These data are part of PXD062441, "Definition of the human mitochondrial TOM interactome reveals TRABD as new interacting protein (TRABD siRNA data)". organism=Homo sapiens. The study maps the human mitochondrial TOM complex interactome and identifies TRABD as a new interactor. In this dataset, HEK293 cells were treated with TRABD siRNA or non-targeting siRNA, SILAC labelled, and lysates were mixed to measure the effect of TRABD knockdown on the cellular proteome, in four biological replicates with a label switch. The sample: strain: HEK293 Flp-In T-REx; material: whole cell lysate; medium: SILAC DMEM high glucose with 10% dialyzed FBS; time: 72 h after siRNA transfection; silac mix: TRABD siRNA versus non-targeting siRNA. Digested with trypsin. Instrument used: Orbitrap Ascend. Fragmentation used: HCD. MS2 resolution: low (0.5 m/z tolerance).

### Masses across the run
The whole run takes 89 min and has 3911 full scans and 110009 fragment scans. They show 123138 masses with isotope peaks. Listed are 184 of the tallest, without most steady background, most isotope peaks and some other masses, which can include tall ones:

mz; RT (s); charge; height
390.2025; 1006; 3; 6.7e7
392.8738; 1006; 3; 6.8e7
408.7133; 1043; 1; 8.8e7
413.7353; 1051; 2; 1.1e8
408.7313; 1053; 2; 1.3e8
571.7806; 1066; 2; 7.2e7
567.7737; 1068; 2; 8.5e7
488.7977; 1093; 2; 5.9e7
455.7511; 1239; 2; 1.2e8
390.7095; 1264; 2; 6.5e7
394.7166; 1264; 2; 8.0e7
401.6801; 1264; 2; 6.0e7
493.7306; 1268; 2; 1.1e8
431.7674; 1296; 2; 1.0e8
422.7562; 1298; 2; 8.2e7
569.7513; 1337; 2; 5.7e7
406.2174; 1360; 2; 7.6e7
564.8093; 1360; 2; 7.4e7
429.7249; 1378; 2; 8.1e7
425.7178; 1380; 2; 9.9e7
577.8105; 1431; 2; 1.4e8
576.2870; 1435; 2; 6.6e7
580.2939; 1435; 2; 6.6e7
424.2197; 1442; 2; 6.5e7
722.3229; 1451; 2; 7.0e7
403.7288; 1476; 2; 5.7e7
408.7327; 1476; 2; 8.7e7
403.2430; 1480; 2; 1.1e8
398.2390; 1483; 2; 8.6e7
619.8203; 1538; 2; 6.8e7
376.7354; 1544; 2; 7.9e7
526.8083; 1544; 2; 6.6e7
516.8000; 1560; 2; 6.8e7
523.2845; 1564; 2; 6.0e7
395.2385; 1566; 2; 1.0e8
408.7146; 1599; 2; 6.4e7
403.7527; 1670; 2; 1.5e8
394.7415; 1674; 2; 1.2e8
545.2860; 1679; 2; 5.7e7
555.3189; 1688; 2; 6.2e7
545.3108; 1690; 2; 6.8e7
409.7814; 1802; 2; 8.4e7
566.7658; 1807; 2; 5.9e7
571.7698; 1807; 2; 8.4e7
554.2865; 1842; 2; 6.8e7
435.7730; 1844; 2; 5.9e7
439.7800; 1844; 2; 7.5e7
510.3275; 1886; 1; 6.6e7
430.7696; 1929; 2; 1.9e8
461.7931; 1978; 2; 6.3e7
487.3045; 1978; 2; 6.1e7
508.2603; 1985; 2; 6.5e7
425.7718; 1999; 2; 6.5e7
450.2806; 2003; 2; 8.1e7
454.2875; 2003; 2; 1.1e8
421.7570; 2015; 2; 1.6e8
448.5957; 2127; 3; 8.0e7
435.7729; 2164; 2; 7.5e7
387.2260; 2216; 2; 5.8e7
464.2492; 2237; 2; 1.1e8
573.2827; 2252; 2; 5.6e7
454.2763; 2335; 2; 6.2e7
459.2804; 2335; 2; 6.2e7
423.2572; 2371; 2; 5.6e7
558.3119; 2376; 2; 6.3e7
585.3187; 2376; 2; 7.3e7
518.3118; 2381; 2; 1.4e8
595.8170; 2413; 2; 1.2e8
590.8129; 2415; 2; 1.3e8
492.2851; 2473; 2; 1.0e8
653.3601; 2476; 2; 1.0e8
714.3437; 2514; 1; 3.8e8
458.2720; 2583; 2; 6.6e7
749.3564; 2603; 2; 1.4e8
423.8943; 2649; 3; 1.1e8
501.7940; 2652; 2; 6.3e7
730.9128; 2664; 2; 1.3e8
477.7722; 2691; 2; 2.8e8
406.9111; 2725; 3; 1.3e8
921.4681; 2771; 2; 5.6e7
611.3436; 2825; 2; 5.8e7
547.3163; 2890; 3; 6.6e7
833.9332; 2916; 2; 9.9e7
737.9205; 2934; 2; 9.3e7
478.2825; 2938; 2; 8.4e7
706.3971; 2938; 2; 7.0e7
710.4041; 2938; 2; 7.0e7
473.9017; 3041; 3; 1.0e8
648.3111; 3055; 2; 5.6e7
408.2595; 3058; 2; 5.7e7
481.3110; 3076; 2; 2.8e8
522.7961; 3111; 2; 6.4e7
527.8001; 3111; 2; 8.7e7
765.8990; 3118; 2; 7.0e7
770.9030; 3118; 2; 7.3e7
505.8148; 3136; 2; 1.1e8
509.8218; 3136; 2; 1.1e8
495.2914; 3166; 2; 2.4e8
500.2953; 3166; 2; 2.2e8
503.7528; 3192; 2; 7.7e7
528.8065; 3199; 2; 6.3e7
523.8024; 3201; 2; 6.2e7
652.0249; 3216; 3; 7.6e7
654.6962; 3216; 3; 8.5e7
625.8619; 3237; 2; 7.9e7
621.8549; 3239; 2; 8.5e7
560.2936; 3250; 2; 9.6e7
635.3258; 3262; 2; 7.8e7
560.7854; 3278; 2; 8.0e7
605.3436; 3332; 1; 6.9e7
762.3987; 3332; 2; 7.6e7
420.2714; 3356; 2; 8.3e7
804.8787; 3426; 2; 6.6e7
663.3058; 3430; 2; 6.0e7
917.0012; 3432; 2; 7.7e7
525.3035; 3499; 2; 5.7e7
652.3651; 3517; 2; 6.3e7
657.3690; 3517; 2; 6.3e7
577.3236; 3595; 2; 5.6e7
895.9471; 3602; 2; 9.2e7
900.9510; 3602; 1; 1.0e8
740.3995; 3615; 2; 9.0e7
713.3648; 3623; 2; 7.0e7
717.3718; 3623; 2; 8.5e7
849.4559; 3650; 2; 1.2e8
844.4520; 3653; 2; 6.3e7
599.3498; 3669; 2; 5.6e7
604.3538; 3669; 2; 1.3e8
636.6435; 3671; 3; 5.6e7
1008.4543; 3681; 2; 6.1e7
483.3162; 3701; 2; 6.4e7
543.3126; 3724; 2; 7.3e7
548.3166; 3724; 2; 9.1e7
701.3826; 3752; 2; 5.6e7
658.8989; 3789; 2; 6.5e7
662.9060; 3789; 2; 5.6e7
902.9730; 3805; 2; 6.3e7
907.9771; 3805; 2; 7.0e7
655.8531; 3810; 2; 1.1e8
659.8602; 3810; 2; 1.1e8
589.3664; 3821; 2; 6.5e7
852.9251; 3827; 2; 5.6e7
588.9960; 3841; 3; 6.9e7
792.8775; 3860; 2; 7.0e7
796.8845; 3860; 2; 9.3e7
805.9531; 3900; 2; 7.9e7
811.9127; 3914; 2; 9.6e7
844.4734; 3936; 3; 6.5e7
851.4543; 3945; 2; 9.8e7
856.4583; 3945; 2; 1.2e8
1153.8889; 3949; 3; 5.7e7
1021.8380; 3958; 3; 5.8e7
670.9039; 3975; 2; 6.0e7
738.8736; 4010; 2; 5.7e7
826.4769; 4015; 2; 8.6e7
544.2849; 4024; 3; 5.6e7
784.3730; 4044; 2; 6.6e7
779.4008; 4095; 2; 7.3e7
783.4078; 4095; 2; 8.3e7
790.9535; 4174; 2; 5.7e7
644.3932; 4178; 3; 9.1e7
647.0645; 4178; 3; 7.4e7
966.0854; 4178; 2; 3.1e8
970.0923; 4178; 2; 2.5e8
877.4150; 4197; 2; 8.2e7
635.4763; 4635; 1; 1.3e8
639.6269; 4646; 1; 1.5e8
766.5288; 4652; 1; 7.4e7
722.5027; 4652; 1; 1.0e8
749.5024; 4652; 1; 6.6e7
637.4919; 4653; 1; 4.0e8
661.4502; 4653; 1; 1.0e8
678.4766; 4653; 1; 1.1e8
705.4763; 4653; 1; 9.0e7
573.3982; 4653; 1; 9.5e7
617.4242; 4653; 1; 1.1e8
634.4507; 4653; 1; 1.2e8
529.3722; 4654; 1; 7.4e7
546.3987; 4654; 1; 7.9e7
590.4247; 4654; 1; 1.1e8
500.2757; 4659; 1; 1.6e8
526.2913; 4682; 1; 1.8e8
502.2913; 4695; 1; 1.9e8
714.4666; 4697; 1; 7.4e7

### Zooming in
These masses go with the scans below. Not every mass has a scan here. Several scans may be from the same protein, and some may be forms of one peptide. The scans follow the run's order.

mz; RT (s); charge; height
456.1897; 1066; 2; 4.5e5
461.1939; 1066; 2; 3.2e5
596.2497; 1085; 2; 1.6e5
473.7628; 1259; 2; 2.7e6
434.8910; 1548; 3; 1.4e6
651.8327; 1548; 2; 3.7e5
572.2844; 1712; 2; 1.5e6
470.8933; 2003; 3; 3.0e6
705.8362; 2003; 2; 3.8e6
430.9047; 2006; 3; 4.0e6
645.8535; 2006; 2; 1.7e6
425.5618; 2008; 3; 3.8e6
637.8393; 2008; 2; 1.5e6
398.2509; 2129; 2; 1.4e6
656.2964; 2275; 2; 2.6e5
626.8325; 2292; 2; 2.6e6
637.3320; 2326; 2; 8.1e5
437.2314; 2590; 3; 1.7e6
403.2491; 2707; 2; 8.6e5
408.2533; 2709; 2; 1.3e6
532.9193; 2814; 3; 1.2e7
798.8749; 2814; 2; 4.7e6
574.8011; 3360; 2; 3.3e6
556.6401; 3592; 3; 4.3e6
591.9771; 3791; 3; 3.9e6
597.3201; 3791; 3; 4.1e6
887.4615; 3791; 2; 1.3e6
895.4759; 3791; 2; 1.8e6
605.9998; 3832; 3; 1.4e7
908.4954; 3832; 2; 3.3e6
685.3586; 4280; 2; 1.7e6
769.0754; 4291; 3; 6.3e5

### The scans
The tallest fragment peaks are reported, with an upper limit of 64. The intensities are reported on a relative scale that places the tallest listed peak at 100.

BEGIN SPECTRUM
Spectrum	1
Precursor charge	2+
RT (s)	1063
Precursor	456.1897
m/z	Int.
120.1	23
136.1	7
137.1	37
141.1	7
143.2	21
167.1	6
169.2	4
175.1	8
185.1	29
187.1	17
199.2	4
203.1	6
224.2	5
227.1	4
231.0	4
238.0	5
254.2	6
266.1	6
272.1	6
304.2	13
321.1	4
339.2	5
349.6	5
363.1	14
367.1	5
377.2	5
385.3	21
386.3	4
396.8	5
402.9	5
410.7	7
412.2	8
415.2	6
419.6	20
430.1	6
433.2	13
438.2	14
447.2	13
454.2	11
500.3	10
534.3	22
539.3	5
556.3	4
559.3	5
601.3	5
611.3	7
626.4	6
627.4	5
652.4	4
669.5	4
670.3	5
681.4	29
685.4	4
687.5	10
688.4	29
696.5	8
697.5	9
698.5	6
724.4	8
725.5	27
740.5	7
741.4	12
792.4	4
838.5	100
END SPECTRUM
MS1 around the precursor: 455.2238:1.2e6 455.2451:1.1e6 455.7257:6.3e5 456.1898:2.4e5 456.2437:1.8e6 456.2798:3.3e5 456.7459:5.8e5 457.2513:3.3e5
Best hit: DDFTEER, probability 0.90
From: Succinate dehydrogenase [ubiquinone] iron-sulfur subunit, mitochondrial (SDHB, P21912)
Fragment matches: 175.1: y1 | 304.2: y2 | 433.2: y3 | 534.3: y4 | 681.4: y5 | 231.0: b2 | 415.2: y3-H2O | 203.1: a2 | 447.2: prec-H2O²⁺ | 120.1: Imm-F

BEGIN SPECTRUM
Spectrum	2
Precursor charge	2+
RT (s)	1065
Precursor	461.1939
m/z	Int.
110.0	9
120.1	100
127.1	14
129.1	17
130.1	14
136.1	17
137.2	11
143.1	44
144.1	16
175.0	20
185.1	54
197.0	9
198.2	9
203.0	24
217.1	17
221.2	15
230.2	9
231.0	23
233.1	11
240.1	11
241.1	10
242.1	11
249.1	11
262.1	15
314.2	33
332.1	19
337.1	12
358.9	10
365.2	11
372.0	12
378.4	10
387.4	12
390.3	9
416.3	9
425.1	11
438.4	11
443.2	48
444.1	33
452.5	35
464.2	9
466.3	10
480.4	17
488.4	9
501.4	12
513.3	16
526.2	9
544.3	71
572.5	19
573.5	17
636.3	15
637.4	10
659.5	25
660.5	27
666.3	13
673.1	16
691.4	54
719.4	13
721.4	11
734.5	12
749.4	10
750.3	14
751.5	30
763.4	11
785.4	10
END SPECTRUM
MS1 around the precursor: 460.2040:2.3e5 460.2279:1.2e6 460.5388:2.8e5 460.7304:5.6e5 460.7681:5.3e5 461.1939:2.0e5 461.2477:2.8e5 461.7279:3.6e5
Relative to scan 1, this peptide measures about 10.01 Da heavier. Shared peaks include scan 1's b2. Shifted by that mass: scan 1's y1 to 185.1, y2 to 314.2, y3 to 443.2, y4 to 544.3, y5 to 691.4.
Best hit: DDFTEER(+10), probability 0.99
From: Succinate dehydrogenase [ubiquinone] iron-sulfur subunit, mitochondrial (SDHB, P21912)
Fragment matches: 185.1: y1 | 314.2: y2 | 443.2: y3 | 544.3: y4 | 691.4: y5 | 231.0: b2 | 526.2: y4-H2O | 203.0: a2 | 452.5: prec-H2O²⁺ | 120.1: Imm-F

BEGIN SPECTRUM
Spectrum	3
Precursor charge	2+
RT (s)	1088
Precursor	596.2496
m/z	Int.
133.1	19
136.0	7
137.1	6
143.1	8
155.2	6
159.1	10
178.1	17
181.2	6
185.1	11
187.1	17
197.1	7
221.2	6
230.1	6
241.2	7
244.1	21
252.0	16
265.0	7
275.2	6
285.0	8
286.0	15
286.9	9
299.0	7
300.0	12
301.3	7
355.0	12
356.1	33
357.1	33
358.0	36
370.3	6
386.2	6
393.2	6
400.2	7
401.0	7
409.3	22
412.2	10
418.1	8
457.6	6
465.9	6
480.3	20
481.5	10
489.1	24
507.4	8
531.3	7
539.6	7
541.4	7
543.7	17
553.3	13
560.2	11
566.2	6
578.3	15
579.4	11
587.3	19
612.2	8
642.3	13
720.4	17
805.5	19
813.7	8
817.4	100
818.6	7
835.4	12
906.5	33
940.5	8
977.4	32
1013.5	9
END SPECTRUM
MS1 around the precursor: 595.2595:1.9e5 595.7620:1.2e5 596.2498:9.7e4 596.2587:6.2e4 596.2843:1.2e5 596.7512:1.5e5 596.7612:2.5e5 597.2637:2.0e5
Best hit: LTC(cam)PC(cam)C(cam)NTR(+10), probability 0.99
From: E3 ubiquitin-protein ligase BRE1B (RNF40, O75150)
Fragment matches: 185.1: y1 | 400.2: y3 | 560.2: y4 | 720.4: y5 | 817.4: y6 | 409.3: y6²⁺ | 977.4: y7 | 906.5: b7 | 197.1: b2-H2O | 187.1: a2 | 587.3: prec-H2O²⁺ | 818.6: y6 13C

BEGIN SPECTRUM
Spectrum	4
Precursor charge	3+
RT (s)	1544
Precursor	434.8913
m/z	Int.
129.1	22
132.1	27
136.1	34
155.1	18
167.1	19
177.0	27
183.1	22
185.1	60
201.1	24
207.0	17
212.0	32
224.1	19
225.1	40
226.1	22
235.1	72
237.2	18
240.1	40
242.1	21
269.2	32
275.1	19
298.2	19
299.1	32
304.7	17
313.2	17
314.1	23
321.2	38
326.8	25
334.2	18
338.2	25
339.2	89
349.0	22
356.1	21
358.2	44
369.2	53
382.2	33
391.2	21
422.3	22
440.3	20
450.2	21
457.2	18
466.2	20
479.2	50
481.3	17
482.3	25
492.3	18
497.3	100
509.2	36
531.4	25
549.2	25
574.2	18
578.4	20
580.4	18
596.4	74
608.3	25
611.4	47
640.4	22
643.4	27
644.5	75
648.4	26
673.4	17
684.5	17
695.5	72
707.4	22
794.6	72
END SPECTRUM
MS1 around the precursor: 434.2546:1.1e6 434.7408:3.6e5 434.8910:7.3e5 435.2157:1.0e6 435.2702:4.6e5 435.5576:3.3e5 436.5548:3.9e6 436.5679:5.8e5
Best hit: NC(cam)PHVVVGTPGR(+10), probability 0.99
From: ATP-dependent RNA helicase DDX39A (DDX39A, O00148)
Fragment matches: 185.1: y1 | 242.1: y2 | 339.2: y3 | 440.3: y4 | 497.3: y5 | 596.4: y6 | 299.1: y6²⁺ | 695.5: y7 | 794.6: y8 | 275.1: b2 | 509.2: b4 | 608.3: b5 | 304.7: b5²⁺ | 707.4: b6 | 531.4: b10²⁺ | 321.2: y3-H2O | 422.3: y4-H2O

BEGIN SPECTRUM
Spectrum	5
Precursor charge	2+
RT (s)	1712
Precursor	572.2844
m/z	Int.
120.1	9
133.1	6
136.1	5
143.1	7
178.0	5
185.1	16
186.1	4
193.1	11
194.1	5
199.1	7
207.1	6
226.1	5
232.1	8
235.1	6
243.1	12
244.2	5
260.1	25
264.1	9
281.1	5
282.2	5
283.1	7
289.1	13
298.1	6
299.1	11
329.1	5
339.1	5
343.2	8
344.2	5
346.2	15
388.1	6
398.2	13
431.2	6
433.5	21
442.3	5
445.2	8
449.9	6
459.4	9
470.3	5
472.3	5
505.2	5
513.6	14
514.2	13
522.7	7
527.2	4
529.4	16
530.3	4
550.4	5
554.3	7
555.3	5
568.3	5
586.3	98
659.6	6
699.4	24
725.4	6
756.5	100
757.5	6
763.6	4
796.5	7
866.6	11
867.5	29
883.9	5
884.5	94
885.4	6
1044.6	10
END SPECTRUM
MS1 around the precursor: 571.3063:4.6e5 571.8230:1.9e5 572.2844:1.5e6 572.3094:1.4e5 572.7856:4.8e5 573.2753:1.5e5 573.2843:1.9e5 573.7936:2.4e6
Best hit: VC(cam)QGIGMVNR(+10), probability 0.99
From: Peptidyl-prolyl cis-trans isomerase-like 1 (PPIL1, Q9Y3C6)
Fragment matches: 185.1: y1 | 299.1: y2 | 398.2: y3 | 529.4: y4 | 586.3: y5 | 699.4: y6 | 756.5: y7 | 884.5: y8 | 1044.6: y9 | 522.7: y9²⁺ | 260.1: b2 | 388.1: b3 | 445.2: b4 | 281.1: y2-H2O | 568.3: y5-H2O | 867.5: y8-NH3 | 243.1: b2-NH3 | 232.1: a2 | 757.5: y7 13C | 885.4: y8 13C

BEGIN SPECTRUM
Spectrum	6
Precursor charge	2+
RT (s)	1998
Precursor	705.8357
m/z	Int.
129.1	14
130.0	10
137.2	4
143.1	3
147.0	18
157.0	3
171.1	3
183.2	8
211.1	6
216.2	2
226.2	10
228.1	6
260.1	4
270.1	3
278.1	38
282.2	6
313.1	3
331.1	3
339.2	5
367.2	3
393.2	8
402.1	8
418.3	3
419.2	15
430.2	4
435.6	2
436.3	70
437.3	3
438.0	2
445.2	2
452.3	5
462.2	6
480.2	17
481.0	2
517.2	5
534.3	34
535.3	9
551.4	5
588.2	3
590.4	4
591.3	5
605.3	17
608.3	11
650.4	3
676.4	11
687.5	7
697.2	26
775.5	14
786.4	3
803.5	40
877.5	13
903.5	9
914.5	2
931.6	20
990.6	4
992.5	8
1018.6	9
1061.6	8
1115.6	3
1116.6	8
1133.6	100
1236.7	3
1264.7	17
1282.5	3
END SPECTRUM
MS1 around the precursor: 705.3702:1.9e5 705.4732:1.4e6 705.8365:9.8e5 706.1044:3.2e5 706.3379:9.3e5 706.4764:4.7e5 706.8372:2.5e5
Best hit: RFDDAVVQSDMK, probability 0.99
From: Heat shock cognate 71 kDa protein (HSPA8, P11142)
Fragment matches: 147.0: y1 | 278.1: y2 | 393.2: y3 | 480.2: y4 | 608.3: y5 | 877.5: y8 | 992.5: y9 | 419.2: b3 | 534.3: b4 | 605.3: b5 | 803.5: b7 | 931.6: b8 | 1018.6: b9 | 1133.6: b10 | 1264.7: b11 | 462.2: y4-H2O | 590.4: y5-H2O | 591.3: y5-NH3 | 517.2: b4-NH3 | 588.2: b5-NH3 | 687.5: b6-NH3 | 786.4: b7-NH3 | 914.5: b8-NH3 | 1115.6: b10-H2O | 1116.6: b10-NH3 | 676.4: a6 | 775.5: a7 | 903.5: a8 | 990.6: a9 | 129.1: a1 or y1-H2O | 697.2: prec-H2O²⁺ | 535.3: b4 13C

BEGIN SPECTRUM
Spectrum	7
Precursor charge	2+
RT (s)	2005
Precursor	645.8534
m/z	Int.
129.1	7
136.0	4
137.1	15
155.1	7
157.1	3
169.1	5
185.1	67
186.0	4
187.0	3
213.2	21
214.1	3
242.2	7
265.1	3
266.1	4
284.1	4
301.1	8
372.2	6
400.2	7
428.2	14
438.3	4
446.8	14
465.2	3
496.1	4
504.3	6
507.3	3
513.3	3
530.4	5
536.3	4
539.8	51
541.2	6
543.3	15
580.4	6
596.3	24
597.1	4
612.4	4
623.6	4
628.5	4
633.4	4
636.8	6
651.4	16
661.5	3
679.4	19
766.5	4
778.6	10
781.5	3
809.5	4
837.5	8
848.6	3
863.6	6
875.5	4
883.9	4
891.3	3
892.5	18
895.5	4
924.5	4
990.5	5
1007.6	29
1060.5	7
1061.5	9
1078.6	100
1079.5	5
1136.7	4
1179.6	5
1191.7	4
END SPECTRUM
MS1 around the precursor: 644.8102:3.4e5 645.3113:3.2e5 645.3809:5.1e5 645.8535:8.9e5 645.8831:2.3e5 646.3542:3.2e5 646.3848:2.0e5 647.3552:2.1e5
Best hit: VIADNVK(+8)DWSK(+8), probability 0.99
From: Triosephosphate isomerase (TPI1, P60174)
Fragment matches: 155.1: y1 | 242.2: y2 | 428.2: y3 | 543.3: y4 | 679.4: y5 | 778.6: y6 | 892.5: y7 | 446.8: y7²⁺ | 1007.6: y8 | 504.3: y8²⁺ | 1078.6: y9 | 539.8: y9²⁺ | 1191.7: y10 | 596.3: y10²⁺ | 213.2: b2 | 284.1: b3 | 513.3: b5 | 612.4: b6 | 863.6: b8 | 1136.7: b10 | 137.1: y1-H2O | 661.5: y5-H2O | 875.5: y7-NH3 | 990.5: y8-NH3 | 1060.5: y9-H2O | 1061.5: y9-NH3 | 185.1: a2 | 1079.5: y9 13C

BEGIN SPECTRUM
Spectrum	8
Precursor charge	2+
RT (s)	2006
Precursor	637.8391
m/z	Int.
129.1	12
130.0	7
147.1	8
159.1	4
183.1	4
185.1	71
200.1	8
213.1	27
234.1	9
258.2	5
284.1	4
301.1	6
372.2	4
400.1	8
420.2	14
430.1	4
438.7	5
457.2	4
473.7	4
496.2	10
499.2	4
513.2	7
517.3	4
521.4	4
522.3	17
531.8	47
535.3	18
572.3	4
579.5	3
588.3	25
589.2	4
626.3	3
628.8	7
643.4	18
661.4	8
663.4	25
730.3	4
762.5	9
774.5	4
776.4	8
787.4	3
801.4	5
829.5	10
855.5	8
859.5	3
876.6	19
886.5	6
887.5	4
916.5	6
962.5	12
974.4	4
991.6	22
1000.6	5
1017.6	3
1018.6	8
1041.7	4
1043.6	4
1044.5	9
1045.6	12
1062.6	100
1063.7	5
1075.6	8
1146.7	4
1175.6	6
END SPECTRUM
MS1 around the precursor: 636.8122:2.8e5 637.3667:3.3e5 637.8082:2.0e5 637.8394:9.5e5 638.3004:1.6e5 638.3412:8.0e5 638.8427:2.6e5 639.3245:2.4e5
Compared with scan 7, the neutral mass is about 16.03 Da lighter. The peaks in common include that scan's b2, b3 and b5. Shifted by that mass: scan 7's y5 to 663.4, y6 to 762.5, y7 to 876.6, y8 to 991.6, y9 to 1062.6.
Best hit: VIADNVKDWSK, probability 0.99
From: Triosephosphate isomerase (TPI1, P60174)
Fragment matches: 147.1: y1 | 234.1: y2 | 420.2: y3 | 535.3: y4 | 663.4: y5 | 762.5: y6 | 876.6: y7 | 991.6: y8 | 1062.6: y9 | 531.8: y9²⁺ | 1175.6: y10 | 588.3: y10²⁺ | 213.1: b2 | 284.1: b3 | 513.2: b5 | 855.5: b8 | 1041.7: b9 | 129.1: y1-H2O | 517.3: y4-H2O | 859.5: y7-NH3 | 974.4: y8-NH3 | 1044.5: y9-H2O | 1045.6: y9-NH3 | 185.1: a2 | 496.2: b5-NH3 or y8²⁺ | 159.1: Imm-W | 1063.7: y9 13C

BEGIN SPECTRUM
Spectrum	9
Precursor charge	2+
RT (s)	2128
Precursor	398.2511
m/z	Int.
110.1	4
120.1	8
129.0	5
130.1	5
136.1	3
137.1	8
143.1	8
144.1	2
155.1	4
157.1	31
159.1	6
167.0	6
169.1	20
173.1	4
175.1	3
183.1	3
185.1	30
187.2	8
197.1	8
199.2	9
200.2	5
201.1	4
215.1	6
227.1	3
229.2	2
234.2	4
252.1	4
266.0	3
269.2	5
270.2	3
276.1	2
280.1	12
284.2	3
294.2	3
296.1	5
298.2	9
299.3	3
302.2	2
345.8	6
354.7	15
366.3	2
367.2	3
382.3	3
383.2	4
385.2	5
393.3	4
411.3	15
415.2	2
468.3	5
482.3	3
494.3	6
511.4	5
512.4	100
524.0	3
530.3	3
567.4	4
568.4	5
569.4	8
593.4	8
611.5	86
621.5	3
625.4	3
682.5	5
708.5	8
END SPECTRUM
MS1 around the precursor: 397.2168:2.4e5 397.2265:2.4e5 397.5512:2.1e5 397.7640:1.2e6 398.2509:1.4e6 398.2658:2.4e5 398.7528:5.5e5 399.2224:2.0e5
Best hit: SPVTLLR(+10), probability 0.99
From: Transportin-3 (TNPO3, Q9Y5L0)
Fragment matches: 298.2: y2 | 411.3: y3 | 512.4: y4 | 611.5: y5 | 708.5: y6 | 354.7: y6²⁺ | 284.2: b3 | 385.2: b4 | 280.1: y2-H2O | 393.3: y3-H2O | 367.2: b4-H2O | 157.1: a2 | 185.1: b2 or y1 | 593.4: b6-H2O or y5-H2O

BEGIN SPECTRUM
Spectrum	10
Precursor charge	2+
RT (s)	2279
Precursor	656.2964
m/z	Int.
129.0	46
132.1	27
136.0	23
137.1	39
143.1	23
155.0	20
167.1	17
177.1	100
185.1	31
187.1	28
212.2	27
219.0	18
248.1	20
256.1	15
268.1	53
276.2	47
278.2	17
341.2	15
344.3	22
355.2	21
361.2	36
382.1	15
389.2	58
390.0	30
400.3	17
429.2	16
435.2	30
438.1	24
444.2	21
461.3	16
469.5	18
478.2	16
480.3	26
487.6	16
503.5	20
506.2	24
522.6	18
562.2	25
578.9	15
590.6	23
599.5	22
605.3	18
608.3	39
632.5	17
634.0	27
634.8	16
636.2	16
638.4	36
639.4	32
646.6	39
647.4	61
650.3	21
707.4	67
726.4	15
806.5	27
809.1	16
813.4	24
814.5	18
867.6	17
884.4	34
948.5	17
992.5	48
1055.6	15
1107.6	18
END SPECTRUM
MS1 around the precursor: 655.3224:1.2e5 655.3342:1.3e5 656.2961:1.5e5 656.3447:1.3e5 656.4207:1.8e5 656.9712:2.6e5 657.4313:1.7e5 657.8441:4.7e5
Relative to scan 6, the neutral mass is about 99.08 Da lighter. The peaks in common include that scan's y2, y4, y5 and y9. Moved by the same mass: that scan's b4 to 435.2 (b3 here), b5 to 506.2 (b4 here).
Best hit: (cam)-FDDAVVQSDMK, probability 0.85
From: Heat shock cognate 71 kDa protein (HSPA8, P11142)
Fragment matches: 278.2: y2 | 480.3: y4 | 608.3: y5 | 707.4: y6 | 806.5: y7 | 992.5: y9 | 1107.6: y10 | 435.2: b3 | 506.2: b4 | 605.3: b5 | 177.1: a1 | 478.2: a4 | 647.4: prec-H2O²⁺

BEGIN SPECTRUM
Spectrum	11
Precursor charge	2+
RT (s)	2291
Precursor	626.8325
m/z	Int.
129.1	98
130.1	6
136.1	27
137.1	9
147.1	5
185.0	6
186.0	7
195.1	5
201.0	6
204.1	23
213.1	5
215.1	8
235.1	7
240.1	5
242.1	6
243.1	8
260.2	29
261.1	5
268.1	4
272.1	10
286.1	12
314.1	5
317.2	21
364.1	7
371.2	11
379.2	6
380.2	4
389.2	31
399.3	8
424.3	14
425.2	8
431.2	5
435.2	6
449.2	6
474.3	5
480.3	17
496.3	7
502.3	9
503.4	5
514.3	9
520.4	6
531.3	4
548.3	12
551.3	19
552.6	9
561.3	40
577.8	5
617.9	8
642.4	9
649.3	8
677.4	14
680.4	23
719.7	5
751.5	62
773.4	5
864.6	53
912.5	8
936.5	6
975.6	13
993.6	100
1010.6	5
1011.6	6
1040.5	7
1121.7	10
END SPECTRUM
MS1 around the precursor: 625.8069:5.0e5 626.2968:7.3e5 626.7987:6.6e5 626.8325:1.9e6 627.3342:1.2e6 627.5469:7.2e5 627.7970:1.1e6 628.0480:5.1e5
Best hit: MKEIAEAYLGK, probability 0.99
From: Heat shock cognate 71 kDa protein (HSPA8, P11142)
Fragment matches: 147.1: y1 | 204.1: y2 | 317.2: y3 | 480.3: y4 | 551.3: y5 | 680.4: y6 | 751.5: y7 | 864.6: y8 | 993.6: y9 | 1121.7: y10 | 561.3: y10²⁺ | 260.2: b2 | 389.2: b3 | 502.3: b4 | 773.4: b7 | 936.5: b8 | 129.1: y1-H2O | 975.6: y9-H2O | 242.1: b2-H2O | 243.1: b2-NH3 | 371.2: b3-H2O | 474.3: a4 | 617.9: prec-H2O²⁺ | 136.1: Imm-Y

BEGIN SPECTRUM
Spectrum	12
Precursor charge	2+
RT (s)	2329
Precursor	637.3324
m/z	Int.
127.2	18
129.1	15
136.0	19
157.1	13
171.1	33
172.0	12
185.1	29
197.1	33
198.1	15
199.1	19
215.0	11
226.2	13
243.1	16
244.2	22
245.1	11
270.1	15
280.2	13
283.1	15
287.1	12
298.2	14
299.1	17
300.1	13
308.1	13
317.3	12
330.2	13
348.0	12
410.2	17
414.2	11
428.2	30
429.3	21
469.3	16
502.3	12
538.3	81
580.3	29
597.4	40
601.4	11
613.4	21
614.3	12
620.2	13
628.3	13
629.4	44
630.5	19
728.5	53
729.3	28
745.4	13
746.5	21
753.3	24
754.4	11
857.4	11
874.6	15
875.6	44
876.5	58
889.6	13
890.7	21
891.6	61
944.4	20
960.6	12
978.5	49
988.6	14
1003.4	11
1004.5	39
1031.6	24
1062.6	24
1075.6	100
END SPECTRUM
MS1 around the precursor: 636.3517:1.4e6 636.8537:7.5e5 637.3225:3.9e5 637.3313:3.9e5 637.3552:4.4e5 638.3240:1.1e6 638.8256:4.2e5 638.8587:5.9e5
Best hit: VVPSYMQAVNR(+10), probability 0.99
From: Importin-4 (IPO4, Q8TEX9)
Fragment matches: 185.1: y1 | 469.3: y4 | 597.4: y5 | 728.5: y6 | 891.6: y7 | 978.5: y8 | 1075.6: y9 | 538.3: y9²⁺ | 199.1: b2 | 876.5: b8 | 960.6: y8-H2O | 171.1: a2 | 628.3: prec-H2O²⁺ | 136.0: Imm-Y | 729.3: y6 13C

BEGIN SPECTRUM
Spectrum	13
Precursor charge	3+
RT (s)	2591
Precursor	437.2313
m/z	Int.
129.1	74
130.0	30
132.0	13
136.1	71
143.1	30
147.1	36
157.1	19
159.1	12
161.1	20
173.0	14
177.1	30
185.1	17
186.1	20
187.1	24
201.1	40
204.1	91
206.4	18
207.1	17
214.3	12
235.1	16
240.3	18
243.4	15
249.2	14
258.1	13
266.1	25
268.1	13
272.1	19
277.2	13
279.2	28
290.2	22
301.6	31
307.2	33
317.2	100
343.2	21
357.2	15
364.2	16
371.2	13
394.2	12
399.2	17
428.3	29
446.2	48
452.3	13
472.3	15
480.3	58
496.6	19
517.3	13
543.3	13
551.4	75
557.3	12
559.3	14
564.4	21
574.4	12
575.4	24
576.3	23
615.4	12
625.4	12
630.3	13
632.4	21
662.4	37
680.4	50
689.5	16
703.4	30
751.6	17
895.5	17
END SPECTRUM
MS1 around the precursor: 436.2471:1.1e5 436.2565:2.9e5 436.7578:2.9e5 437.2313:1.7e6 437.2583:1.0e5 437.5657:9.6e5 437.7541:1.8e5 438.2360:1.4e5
Relative to scan 11, the neutral mass is about 57.02 Da heavier. The peaks in common include scan 11's y1, y2, y4, y5, y6 and y7. Shifted by that mass: scan 11's b3 to 446.2, b4 to 559.3.
Best hit: (cam)-MKEIAEAYLGK, probability 0.70
From: Heat shock cognate 71 kDa protein (HSPA8, P11142), if the peptide is right
Fragment matches: 147.1: y1 | 204.1: y2 | 480.3: y4 | 551.4: y5 | 680.4: y6 | 751.6: y7 | 446.2: b3 | 559.3: b4 | 630.3: b5 | 129.1: y1-H2O | 186.1: y2-H2O | 187.1: y2-NH3 | 371.2: b6-H2O²⁺ | 161.1: a1 | 159.1: b2²⁺ or y3²⁺ | 317.2: y3 or b2 | 136.1: Imm-Y

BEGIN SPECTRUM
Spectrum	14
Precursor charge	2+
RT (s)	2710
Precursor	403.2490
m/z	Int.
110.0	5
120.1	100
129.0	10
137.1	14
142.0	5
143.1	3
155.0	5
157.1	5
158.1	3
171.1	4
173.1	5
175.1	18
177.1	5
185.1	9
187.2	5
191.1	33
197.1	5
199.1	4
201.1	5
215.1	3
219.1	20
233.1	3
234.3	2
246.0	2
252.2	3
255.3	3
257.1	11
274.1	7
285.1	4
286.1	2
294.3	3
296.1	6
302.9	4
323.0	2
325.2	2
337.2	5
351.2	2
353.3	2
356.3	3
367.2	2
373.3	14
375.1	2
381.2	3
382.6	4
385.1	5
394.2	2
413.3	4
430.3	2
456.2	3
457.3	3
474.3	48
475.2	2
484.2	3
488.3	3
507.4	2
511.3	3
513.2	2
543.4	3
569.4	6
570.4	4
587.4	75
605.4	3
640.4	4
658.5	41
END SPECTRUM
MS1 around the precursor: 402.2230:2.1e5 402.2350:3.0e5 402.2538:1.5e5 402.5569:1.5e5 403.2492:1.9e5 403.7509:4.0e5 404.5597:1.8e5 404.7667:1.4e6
Best hit: FALTVVR, probability 0.99
From: Fructose-2,6-bisphosphatase TIGAR (TIGAR, Q9NQ88)
Fragment matches: 175.1: y1 | 274.1: y2 | 373.3: y3 | 474.3: y4 | 587.4: y5 | 658.5: y6 | 219.1: b2 | 157.1: y1-H2O | 257.1: y2-NH3 | 356.3: y3-NH3 | 457.3: y4-NH3 | 569.4: y5-H2O | 640.4: y6-H2O | 201.1: b2-H2O | 191.1: a2 | 475.2: y4 13C

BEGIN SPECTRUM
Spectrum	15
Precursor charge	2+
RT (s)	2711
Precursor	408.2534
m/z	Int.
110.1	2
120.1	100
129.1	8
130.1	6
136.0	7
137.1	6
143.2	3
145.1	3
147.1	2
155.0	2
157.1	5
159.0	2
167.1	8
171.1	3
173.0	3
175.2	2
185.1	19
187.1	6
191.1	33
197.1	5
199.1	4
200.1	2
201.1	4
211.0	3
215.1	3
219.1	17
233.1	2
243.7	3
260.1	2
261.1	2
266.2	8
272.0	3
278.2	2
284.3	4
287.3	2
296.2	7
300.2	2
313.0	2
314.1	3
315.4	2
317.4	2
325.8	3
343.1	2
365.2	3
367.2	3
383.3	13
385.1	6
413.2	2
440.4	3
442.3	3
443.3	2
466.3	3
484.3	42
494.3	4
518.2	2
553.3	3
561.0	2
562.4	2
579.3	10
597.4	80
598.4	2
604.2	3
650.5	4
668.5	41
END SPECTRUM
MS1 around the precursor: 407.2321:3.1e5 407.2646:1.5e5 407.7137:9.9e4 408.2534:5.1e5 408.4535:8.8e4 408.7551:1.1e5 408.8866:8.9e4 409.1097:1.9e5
Relative to scan 14, this peptide measures about 10.01 Da heavier. Recurring here: that scan's b2. Moved by the same mass: scan 14's y1 to 185.1, y2 to 284.3, y3 to 383.3, y4 to 484.3, y5 to 597.4.
Best hit: FALTVVR(+10), probability 0.99
From: Fructose-2,6-bisphosphatase TIGAR (TIGAR, Q9NQ88)
Fragment matches: 185.1: y1 | 284.3: y2 | 383.3: y3 | 484.3: y4 | 597.4: y5 | 668.5: y6 | 219.1: b2 | 167.1: y1-H2O | 466.3: y4-H2O | 579.3: y5-H2O | 201.1: b2-H2O | 314.1: b3-H2O | 191.1: a2 | 598.4: y5 13C

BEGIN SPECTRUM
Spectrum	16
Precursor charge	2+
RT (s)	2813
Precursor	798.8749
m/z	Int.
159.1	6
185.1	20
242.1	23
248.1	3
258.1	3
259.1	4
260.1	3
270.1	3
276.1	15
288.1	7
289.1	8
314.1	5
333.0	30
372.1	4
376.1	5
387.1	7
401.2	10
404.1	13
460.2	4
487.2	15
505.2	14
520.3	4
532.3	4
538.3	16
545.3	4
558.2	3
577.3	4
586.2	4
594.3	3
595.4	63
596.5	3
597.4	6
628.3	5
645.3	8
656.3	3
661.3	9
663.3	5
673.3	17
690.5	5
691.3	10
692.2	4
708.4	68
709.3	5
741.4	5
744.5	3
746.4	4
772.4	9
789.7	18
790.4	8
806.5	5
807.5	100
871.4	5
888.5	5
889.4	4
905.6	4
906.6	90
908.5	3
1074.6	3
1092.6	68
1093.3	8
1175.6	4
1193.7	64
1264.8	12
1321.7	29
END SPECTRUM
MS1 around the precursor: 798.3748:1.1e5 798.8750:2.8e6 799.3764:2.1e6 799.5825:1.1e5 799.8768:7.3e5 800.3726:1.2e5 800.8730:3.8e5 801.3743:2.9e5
Best hit: DC(cam)GATWVVLGHSER(+10), probability 0.99
From: Triosephosphate isomerase (TPI1, P60174)
Fragment matches: 185.1: y1 | 314.1: y2 | 401.2: y3 | 538.3: y4 | 595.4: y5 | 708.4: y6 | 807.5: y7 | 906.6: y8 | 1092.6: y9 | 1193.7: y10 | 597.4: y10²⁺ | 1264.8: y11 | 1321.7: y12 | 661.3: y12²⁺ | 741.4: y13²⁺ | 276.1: b2 | 333.0: b3 | 404.1: b4 | 505.2: b5 | 691.3: b6 | 520.3: y4-H2O | 577.3: y5-H2O | 690.5: y6-H2O | 888.5: y8-H2O | 1074.6: y9-H2O | 1175.6: y10-H2O | 258.1: b2-H2O | 259.1: b2-NH3 | 387.1: b4-NH3 | 487.2: b5-H2O | 673.3: b6-H2O | 772.4: b7-H2O | 871.4: b8-H2O | 248.1: a2 | 376.1: a4 | 663.3: a6 | 789.7: prec-H2O²⁺ | 159.1: Imm-W | 596.5: y5 13C | 692.2: b6 13C | 709.3: y6 13C

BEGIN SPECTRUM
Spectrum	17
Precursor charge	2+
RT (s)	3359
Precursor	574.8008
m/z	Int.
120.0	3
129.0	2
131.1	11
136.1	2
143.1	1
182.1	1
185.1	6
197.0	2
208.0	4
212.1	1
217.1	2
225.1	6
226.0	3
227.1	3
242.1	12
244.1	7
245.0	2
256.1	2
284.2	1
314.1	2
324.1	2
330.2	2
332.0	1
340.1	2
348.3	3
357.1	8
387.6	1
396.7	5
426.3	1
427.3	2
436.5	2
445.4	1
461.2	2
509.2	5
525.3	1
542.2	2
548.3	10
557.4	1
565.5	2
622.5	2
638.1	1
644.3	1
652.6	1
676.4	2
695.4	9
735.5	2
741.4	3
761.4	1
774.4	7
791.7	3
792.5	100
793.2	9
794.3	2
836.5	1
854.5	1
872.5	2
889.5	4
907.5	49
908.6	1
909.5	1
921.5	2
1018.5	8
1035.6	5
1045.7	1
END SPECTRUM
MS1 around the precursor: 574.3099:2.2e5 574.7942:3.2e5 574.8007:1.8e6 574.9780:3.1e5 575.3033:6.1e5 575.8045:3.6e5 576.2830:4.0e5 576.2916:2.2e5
Best hit: LQDPFSLYR(+10), probability 0.99
From: Succinate dehydrogenase [ubiquinone] iron-sulfur subunit, mitochondrial (SDHB, P21912)
Fragment matches: 185.1: y1 | 461.2: y3 | 548.3: y4 | 695.4: y5 | 792.5: y6 | 396.7: y6²⁺ | 907.5: y7 | 1035.6: y8 | 242.1: b2 | 357.1: b3 | 774.4: y6-H2O | 889.5: y7-H2O | 1018.5: y8-NH3 | 225.1: b2-NH3 | 340.1: b3-NH3 | 120.0: Imm-F | 136.1: Imm-Y | 908.6: y7 13C

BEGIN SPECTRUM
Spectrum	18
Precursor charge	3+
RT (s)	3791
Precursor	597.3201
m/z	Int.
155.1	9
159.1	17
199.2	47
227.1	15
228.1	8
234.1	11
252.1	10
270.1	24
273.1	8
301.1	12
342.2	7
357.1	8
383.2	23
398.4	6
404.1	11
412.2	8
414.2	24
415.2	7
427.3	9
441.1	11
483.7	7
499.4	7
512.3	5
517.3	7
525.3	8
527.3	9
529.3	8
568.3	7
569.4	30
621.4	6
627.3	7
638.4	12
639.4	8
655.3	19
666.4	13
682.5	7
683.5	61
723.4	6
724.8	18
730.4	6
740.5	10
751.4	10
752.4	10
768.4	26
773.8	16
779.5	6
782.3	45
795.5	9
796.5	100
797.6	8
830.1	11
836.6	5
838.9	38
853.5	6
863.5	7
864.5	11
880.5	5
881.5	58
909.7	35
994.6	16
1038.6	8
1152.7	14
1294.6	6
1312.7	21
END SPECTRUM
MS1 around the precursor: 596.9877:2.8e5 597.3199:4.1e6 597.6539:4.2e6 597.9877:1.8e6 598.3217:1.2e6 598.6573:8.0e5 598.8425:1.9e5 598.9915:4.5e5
Best hit: ILDK(+8)C(cam)NEIINWLDK(+8), probability 0.99
From: Heat shock cognate 71 kDa protein (HSPA8, P11142)
Fragment matches: 155.1: y1 | 270.1: y2 | 383.2: y3 | 569.4: y4 | 683.5: y5 | 796.5: y6 | 909.7: y7 | 1038.6: y8 | 1152.7: y9 | 1312.7: y10 | 724.8: y11²⁺ | 483.7: y11³⁺ | 782.3: y12²⁺ | 838.9: y13²⁺ | 227.1: b2 | 638.4: b5 | 881.5: b7 | 441.1: b7²⁺ | 994.6: b8 | 252.1: y2-H2O | 666.4: y5-NH3 | 779.5: y6-NH3 | 1294.6: y10-H2O | 830.1: y13-H2O²⁺ | 621.4: b5-NH3 | 863.5: b7-H2O | 864.5: b7-NH3 | 199.2: a2 | 159.1: Imm-W | 797.6: y6 13C

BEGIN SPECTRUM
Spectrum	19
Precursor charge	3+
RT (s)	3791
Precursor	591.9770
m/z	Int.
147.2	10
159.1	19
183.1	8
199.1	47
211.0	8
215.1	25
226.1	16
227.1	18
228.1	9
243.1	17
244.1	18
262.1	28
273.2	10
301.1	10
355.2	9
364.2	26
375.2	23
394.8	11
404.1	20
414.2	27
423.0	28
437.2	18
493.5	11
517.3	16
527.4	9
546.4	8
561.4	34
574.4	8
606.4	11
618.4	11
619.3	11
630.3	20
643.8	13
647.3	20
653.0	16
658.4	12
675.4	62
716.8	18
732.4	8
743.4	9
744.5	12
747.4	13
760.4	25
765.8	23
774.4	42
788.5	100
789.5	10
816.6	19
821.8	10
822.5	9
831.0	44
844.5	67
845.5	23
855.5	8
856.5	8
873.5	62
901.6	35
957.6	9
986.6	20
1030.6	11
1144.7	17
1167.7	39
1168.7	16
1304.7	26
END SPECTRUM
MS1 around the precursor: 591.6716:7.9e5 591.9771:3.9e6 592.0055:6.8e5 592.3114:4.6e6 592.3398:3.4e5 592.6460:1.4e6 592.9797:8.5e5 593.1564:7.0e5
Relative to scan 18, the neutral mass is about 16.03 Da lighter. Moved by the same mass, divided by the ion's charge: scan 18's y11²⁺ to 716.8, y12²⁺ to 774.4, y13²⁺ to 831.0.
Best hit: ILDKC(cam)NEIINWLDK, probability 0.99
From: Heat shock cognate 71 kDa protein (HSPA8, P11142)
Fragment matches: 147.2: y1 | 262.1: y2 | 375.2: y3 | 561.4: y4 | 675.4: y5 | 788.5: y6 | 394.8: y6²⁺ | 901.6: y7 | 1030.6: y8 | 1144.7: y9 | 1304.7: y10 | 653.0: y10²⁺ | 716.8: y11²⁺ | 774.4: y12²⁺ | 831.0: y13²⁺ | 630.3: b5 | 744.5: b6 | 873.5: b7 | 437.2: b7²⁺ | 986.6: b8 | 658.4: y5-NH3 | 855.5: b7-H2O | 856.5: b7-NH3 | 199.1: a2 | 159.1: Imm-W | 789.5: y6 13C

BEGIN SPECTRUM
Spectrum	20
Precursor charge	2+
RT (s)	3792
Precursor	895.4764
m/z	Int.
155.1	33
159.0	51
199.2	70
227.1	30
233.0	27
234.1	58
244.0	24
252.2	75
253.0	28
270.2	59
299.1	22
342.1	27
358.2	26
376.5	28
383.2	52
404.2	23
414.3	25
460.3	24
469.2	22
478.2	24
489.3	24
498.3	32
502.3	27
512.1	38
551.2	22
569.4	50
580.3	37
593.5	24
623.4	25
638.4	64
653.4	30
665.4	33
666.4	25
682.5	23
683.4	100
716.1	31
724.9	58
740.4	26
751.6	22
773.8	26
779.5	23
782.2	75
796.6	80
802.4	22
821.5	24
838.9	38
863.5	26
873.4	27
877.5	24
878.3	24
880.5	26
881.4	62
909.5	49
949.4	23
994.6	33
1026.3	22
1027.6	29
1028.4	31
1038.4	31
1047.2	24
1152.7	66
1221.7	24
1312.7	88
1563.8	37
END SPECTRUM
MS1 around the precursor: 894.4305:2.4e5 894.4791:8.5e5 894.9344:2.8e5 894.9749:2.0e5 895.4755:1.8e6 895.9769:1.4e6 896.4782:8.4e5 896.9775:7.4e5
Same neutral mass as scan 18, in a different charge state and at about the same time. The peaks in common include scan 18's y5, y6, y7, y8, y9, y10, y11²⁺ and y13²⁺.
Best hit: ILDK(+8)C(cam)NEIINWLDK(+8), probability 0.99
From: Heat shock cognate 71 kDa protein (HSPA8, P11142)
Fragment matches: 155.1: y1 | 270.2: y2 | 383.2: y3 | 569.4: y4 | 683.4: y5 | 796.6: y6 | 909.5: y7 | 1038.4: y8 | 1152.7: y9 | 1312.7: y10 | 724.9: y11²⁺ | 1563.8: y12 | 838.9: y13²⁺ | 227.1: b2 | 342.1: b3 | 638.4: b5 | 881.4: b7 | 994.6: b8 | 1221.7: b10 | 252.2: y2-H2O | 551.2: y4-H2O | 779.5: y6-NH3 | 460.3: b4-H2O | 863.5: b7-H2O | 199.2: a2 | 159.0: Imm-W

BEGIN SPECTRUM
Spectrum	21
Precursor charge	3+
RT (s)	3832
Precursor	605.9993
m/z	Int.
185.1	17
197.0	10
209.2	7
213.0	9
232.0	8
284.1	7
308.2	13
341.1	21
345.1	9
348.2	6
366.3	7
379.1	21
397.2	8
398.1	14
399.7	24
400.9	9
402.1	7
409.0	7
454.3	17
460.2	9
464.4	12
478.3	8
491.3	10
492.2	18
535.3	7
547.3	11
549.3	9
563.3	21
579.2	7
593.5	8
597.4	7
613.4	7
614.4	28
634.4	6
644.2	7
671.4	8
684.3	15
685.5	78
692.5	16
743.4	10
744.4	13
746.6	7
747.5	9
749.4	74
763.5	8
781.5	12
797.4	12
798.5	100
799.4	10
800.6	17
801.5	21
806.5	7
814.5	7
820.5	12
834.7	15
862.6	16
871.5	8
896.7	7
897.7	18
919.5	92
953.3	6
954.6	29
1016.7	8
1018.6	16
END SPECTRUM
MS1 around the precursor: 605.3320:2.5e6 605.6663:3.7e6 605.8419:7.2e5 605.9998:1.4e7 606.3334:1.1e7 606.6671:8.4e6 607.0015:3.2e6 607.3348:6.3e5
Best hit: VAHALAEGLGVIAC(cam)IGEK(+8), probability 0.99
From: Triosephosphate isomerase (TPI1, P60174)
Fragment matches: 284.1: y2 | 341.1: y3 | 454.3: y4 | 614.4: y5 | 685.5: y6 | 798.5: y7 | 897.7: y8 | 954.6: y9 | 308.2: b3 | 379.1: b4 | 492.2: b5 | 563.3: b6 | 692.5: b7 | 749.4: b8 | 862.6: b9 | 919.5: b10 | 460.2: b10²⁺ | 1018.6: b11 | 781.5: y7-NH3 | 814.5: y16-H2O²⁺ | 464.4: a5 | 799.4: y7 13C

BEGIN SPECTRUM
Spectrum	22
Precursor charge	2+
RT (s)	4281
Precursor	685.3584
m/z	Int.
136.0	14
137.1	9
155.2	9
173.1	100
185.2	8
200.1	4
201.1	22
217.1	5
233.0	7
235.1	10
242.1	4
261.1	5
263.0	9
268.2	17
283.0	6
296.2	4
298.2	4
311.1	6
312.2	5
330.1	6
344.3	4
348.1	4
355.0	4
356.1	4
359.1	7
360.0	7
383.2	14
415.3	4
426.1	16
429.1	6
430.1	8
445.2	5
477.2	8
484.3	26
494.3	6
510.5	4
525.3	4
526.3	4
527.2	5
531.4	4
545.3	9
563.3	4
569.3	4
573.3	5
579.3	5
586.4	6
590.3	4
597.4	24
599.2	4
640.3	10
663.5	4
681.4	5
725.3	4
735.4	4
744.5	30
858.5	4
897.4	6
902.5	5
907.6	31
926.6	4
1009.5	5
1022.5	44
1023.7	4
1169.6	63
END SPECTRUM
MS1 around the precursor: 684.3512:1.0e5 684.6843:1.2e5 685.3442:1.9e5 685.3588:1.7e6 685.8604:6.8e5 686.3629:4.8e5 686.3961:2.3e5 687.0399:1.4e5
Best hit: SLFDYFLTDLK(+8), probability 0.99
From: Fructose-2,6-bisphosphatase TIGAR (TIGAR, Q9NQ88)
Fragment matches: 155.2: y1 | 268.2: y2 | 383.2: y3 | 484.3: y4 | 597.4: y5 | 744.5: y6 | 907.6: y7 | 1022.5: y8 | 1169.6: y9 | 201.1: b2 | 348.1: b3 | 579.3: y5-H2O | 445.2: b4-H2O | 173.1: a2 | 858.5: a7 | 136.0: Imm-Y | 1023.7: y8 13C

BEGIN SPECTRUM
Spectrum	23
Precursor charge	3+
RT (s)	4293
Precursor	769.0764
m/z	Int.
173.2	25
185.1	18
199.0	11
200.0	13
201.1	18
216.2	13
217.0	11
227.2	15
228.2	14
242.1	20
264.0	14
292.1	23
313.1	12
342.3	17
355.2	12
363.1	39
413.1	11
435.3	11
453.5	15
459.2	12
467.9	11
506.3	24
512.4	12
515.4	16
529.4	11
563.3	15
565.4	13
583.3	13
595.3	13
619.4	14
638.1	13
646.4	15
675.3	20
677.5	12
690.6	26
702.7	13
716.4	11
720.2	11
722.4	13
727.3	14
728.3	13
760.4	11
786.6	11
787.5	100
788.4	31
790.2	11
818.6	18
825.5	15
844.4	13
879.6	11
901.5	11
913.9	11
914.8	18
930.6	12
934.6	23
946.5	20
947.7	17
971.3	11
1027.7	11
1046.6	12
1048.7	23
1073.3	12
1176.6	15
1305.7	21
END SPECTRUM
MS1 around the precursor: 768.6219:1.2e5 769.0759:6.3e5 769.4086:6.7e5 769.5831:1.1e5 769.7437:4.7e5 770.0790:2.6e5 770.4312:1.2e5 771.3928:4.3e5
Best hit: C(cam)MALAQLLVEQNFPAIAIHR(+10), probability 0.99
From: ATP-dependent RNA helicase DDX39A (DDX39A, O00148)
Fragment matches: 185.1: y1 | 435.3: y3 | 506.3: y4 | 619.4: y5 | 787.5: y7 | 934.6: y8 | 467.9: y8²⁺ | 1048.7: y9 | 1176.6: y10 | 1305.7: y11 | 1073.3: y19²⁺ | 292.1: b2 | 363.1: b3 | 675.3: b6 | 901.5: b8 | 565.4: b10²⁺ | 677.5: b12-H2O²⁺ | 760.4: a7 or b13²⁺

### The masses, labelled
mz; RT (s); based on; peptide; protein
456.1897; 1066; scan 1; DDFTEER; SDHB
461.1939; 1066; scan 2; DDFTEER(+10); SDHB
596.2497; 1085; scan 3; LTC(cam)PC(cam)C(cam)NTR(+10); RNF40
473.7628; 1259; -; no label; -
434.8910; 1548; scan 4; NC(cam)PHVVVGTPGR(+10); DDX39A
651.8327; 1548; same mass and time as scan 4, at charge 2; NC(cam)PHVVVGTPGR(+10); DDX39A
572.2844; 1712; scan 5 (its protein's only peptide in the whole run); VC(cam)QGIGMVNR(+10); PPIL1 (rests on one peptide)
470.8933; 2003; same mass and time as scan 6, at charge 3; RFDDAVVQSDMK; HSPA8
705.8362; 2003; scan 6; RFDDAVVQSDMK; HSPA8
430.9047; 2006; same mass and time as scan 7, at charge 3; VIADNVK(+8)DWSK(+8); TPI1
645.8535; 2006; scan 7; VIADNVK(+8)DWSK(+8); TPI1
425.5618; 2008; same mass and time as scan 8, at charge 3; VIADNVKDWSK; TPI1
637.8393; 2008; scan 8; VIADNVKDWSK; TPI1
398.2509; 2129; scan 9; SPVTLLR(+10); TNPO3
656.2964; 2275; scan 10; (cam)-FDDAVVQSDMK; HSPA8
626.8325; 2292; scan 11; MKEIAEAYLGK; HSPA8
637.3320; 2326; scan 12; VVPSYMQAVNR(+10); IPO4
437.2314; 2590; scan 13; (cam)-MKEIAEAYLGK (uncertain); HSPA8, if the peptide is right
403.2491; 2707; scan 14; FALTVVR; TIGAR
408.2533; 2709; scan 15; FALTVVR(+10); TIGAR
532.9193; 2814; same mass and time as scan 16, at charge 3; DC(cam)GATWVVLGHSER(+10); TPI1
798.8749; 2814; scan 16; DC(cam)GATWVVLGHSER(+10); TPI1
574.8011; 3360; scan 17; LQDPFSLYR(+10); SDHB
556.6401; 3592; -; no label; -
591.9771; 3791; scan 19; ILDKC(cam)NEIINWLDK; HSPA8
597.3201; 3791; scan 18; ILDK(+8)C(cam)NEIINWLDK(+8); HSPA8
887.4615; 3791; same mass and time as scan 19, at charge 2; ILDKC(cam)NEIINWLDK; HSPA8
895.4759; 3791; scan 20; ILDK(+8)C(cam)NEIINWLDK(+8); HSPA8
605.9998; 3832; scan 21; VAHALAEGLGVIAC(cam)IGEK(+8); TPI1
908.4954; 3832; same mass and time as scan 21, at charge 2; VAHALAEGLGVIAC(cam)IGEK(+8); TPI1
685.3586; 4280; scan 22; SLFDYFLTDLK(+8); TIGAR
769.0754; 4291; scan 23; C(cam)MALAQLLVEQNFPAIAIHR(+10); DDX39A

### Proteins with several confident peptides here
- Scans 1, 2 and 17: 2 peptides of Succinate dehydrogenase [ubiquinone] iron-sulfur subunit, mitochondrial (SDHB, P21912). These scans cover residues 224-230 and 234-242 of its 280 residues.
- Scans 4 and 23: 2 peptides of ATP-dependent RNA helicase DDX39A (DDX39A, O00148). These scans cover residues 163-174 and 299-318 of its 427 residues.
- Scans 6, 10, 11, 18, 19 and 20: 4 peptides of Heat shock cognate 71 kDa protein (HSPA8, P11142). These scans cover residues 77-88, 127-137 and 570-583 of its 646 residues. Scan 13 may belong here too.
- Scans 7, 8, 16 and 21: 3 peptides of Triosephosphate isomerase (TPI1, P60174). These scans cover residues 86-99, 114-131 and 150-160 of its 249 residues.
- Scans 14, 15 and 22: 2 peptides of Fructose-2,6-bisphosphatase TIGAR (TIGAR, Q9NQ88). These scans cover residues 4-10 and 204-214 of its 270 residues.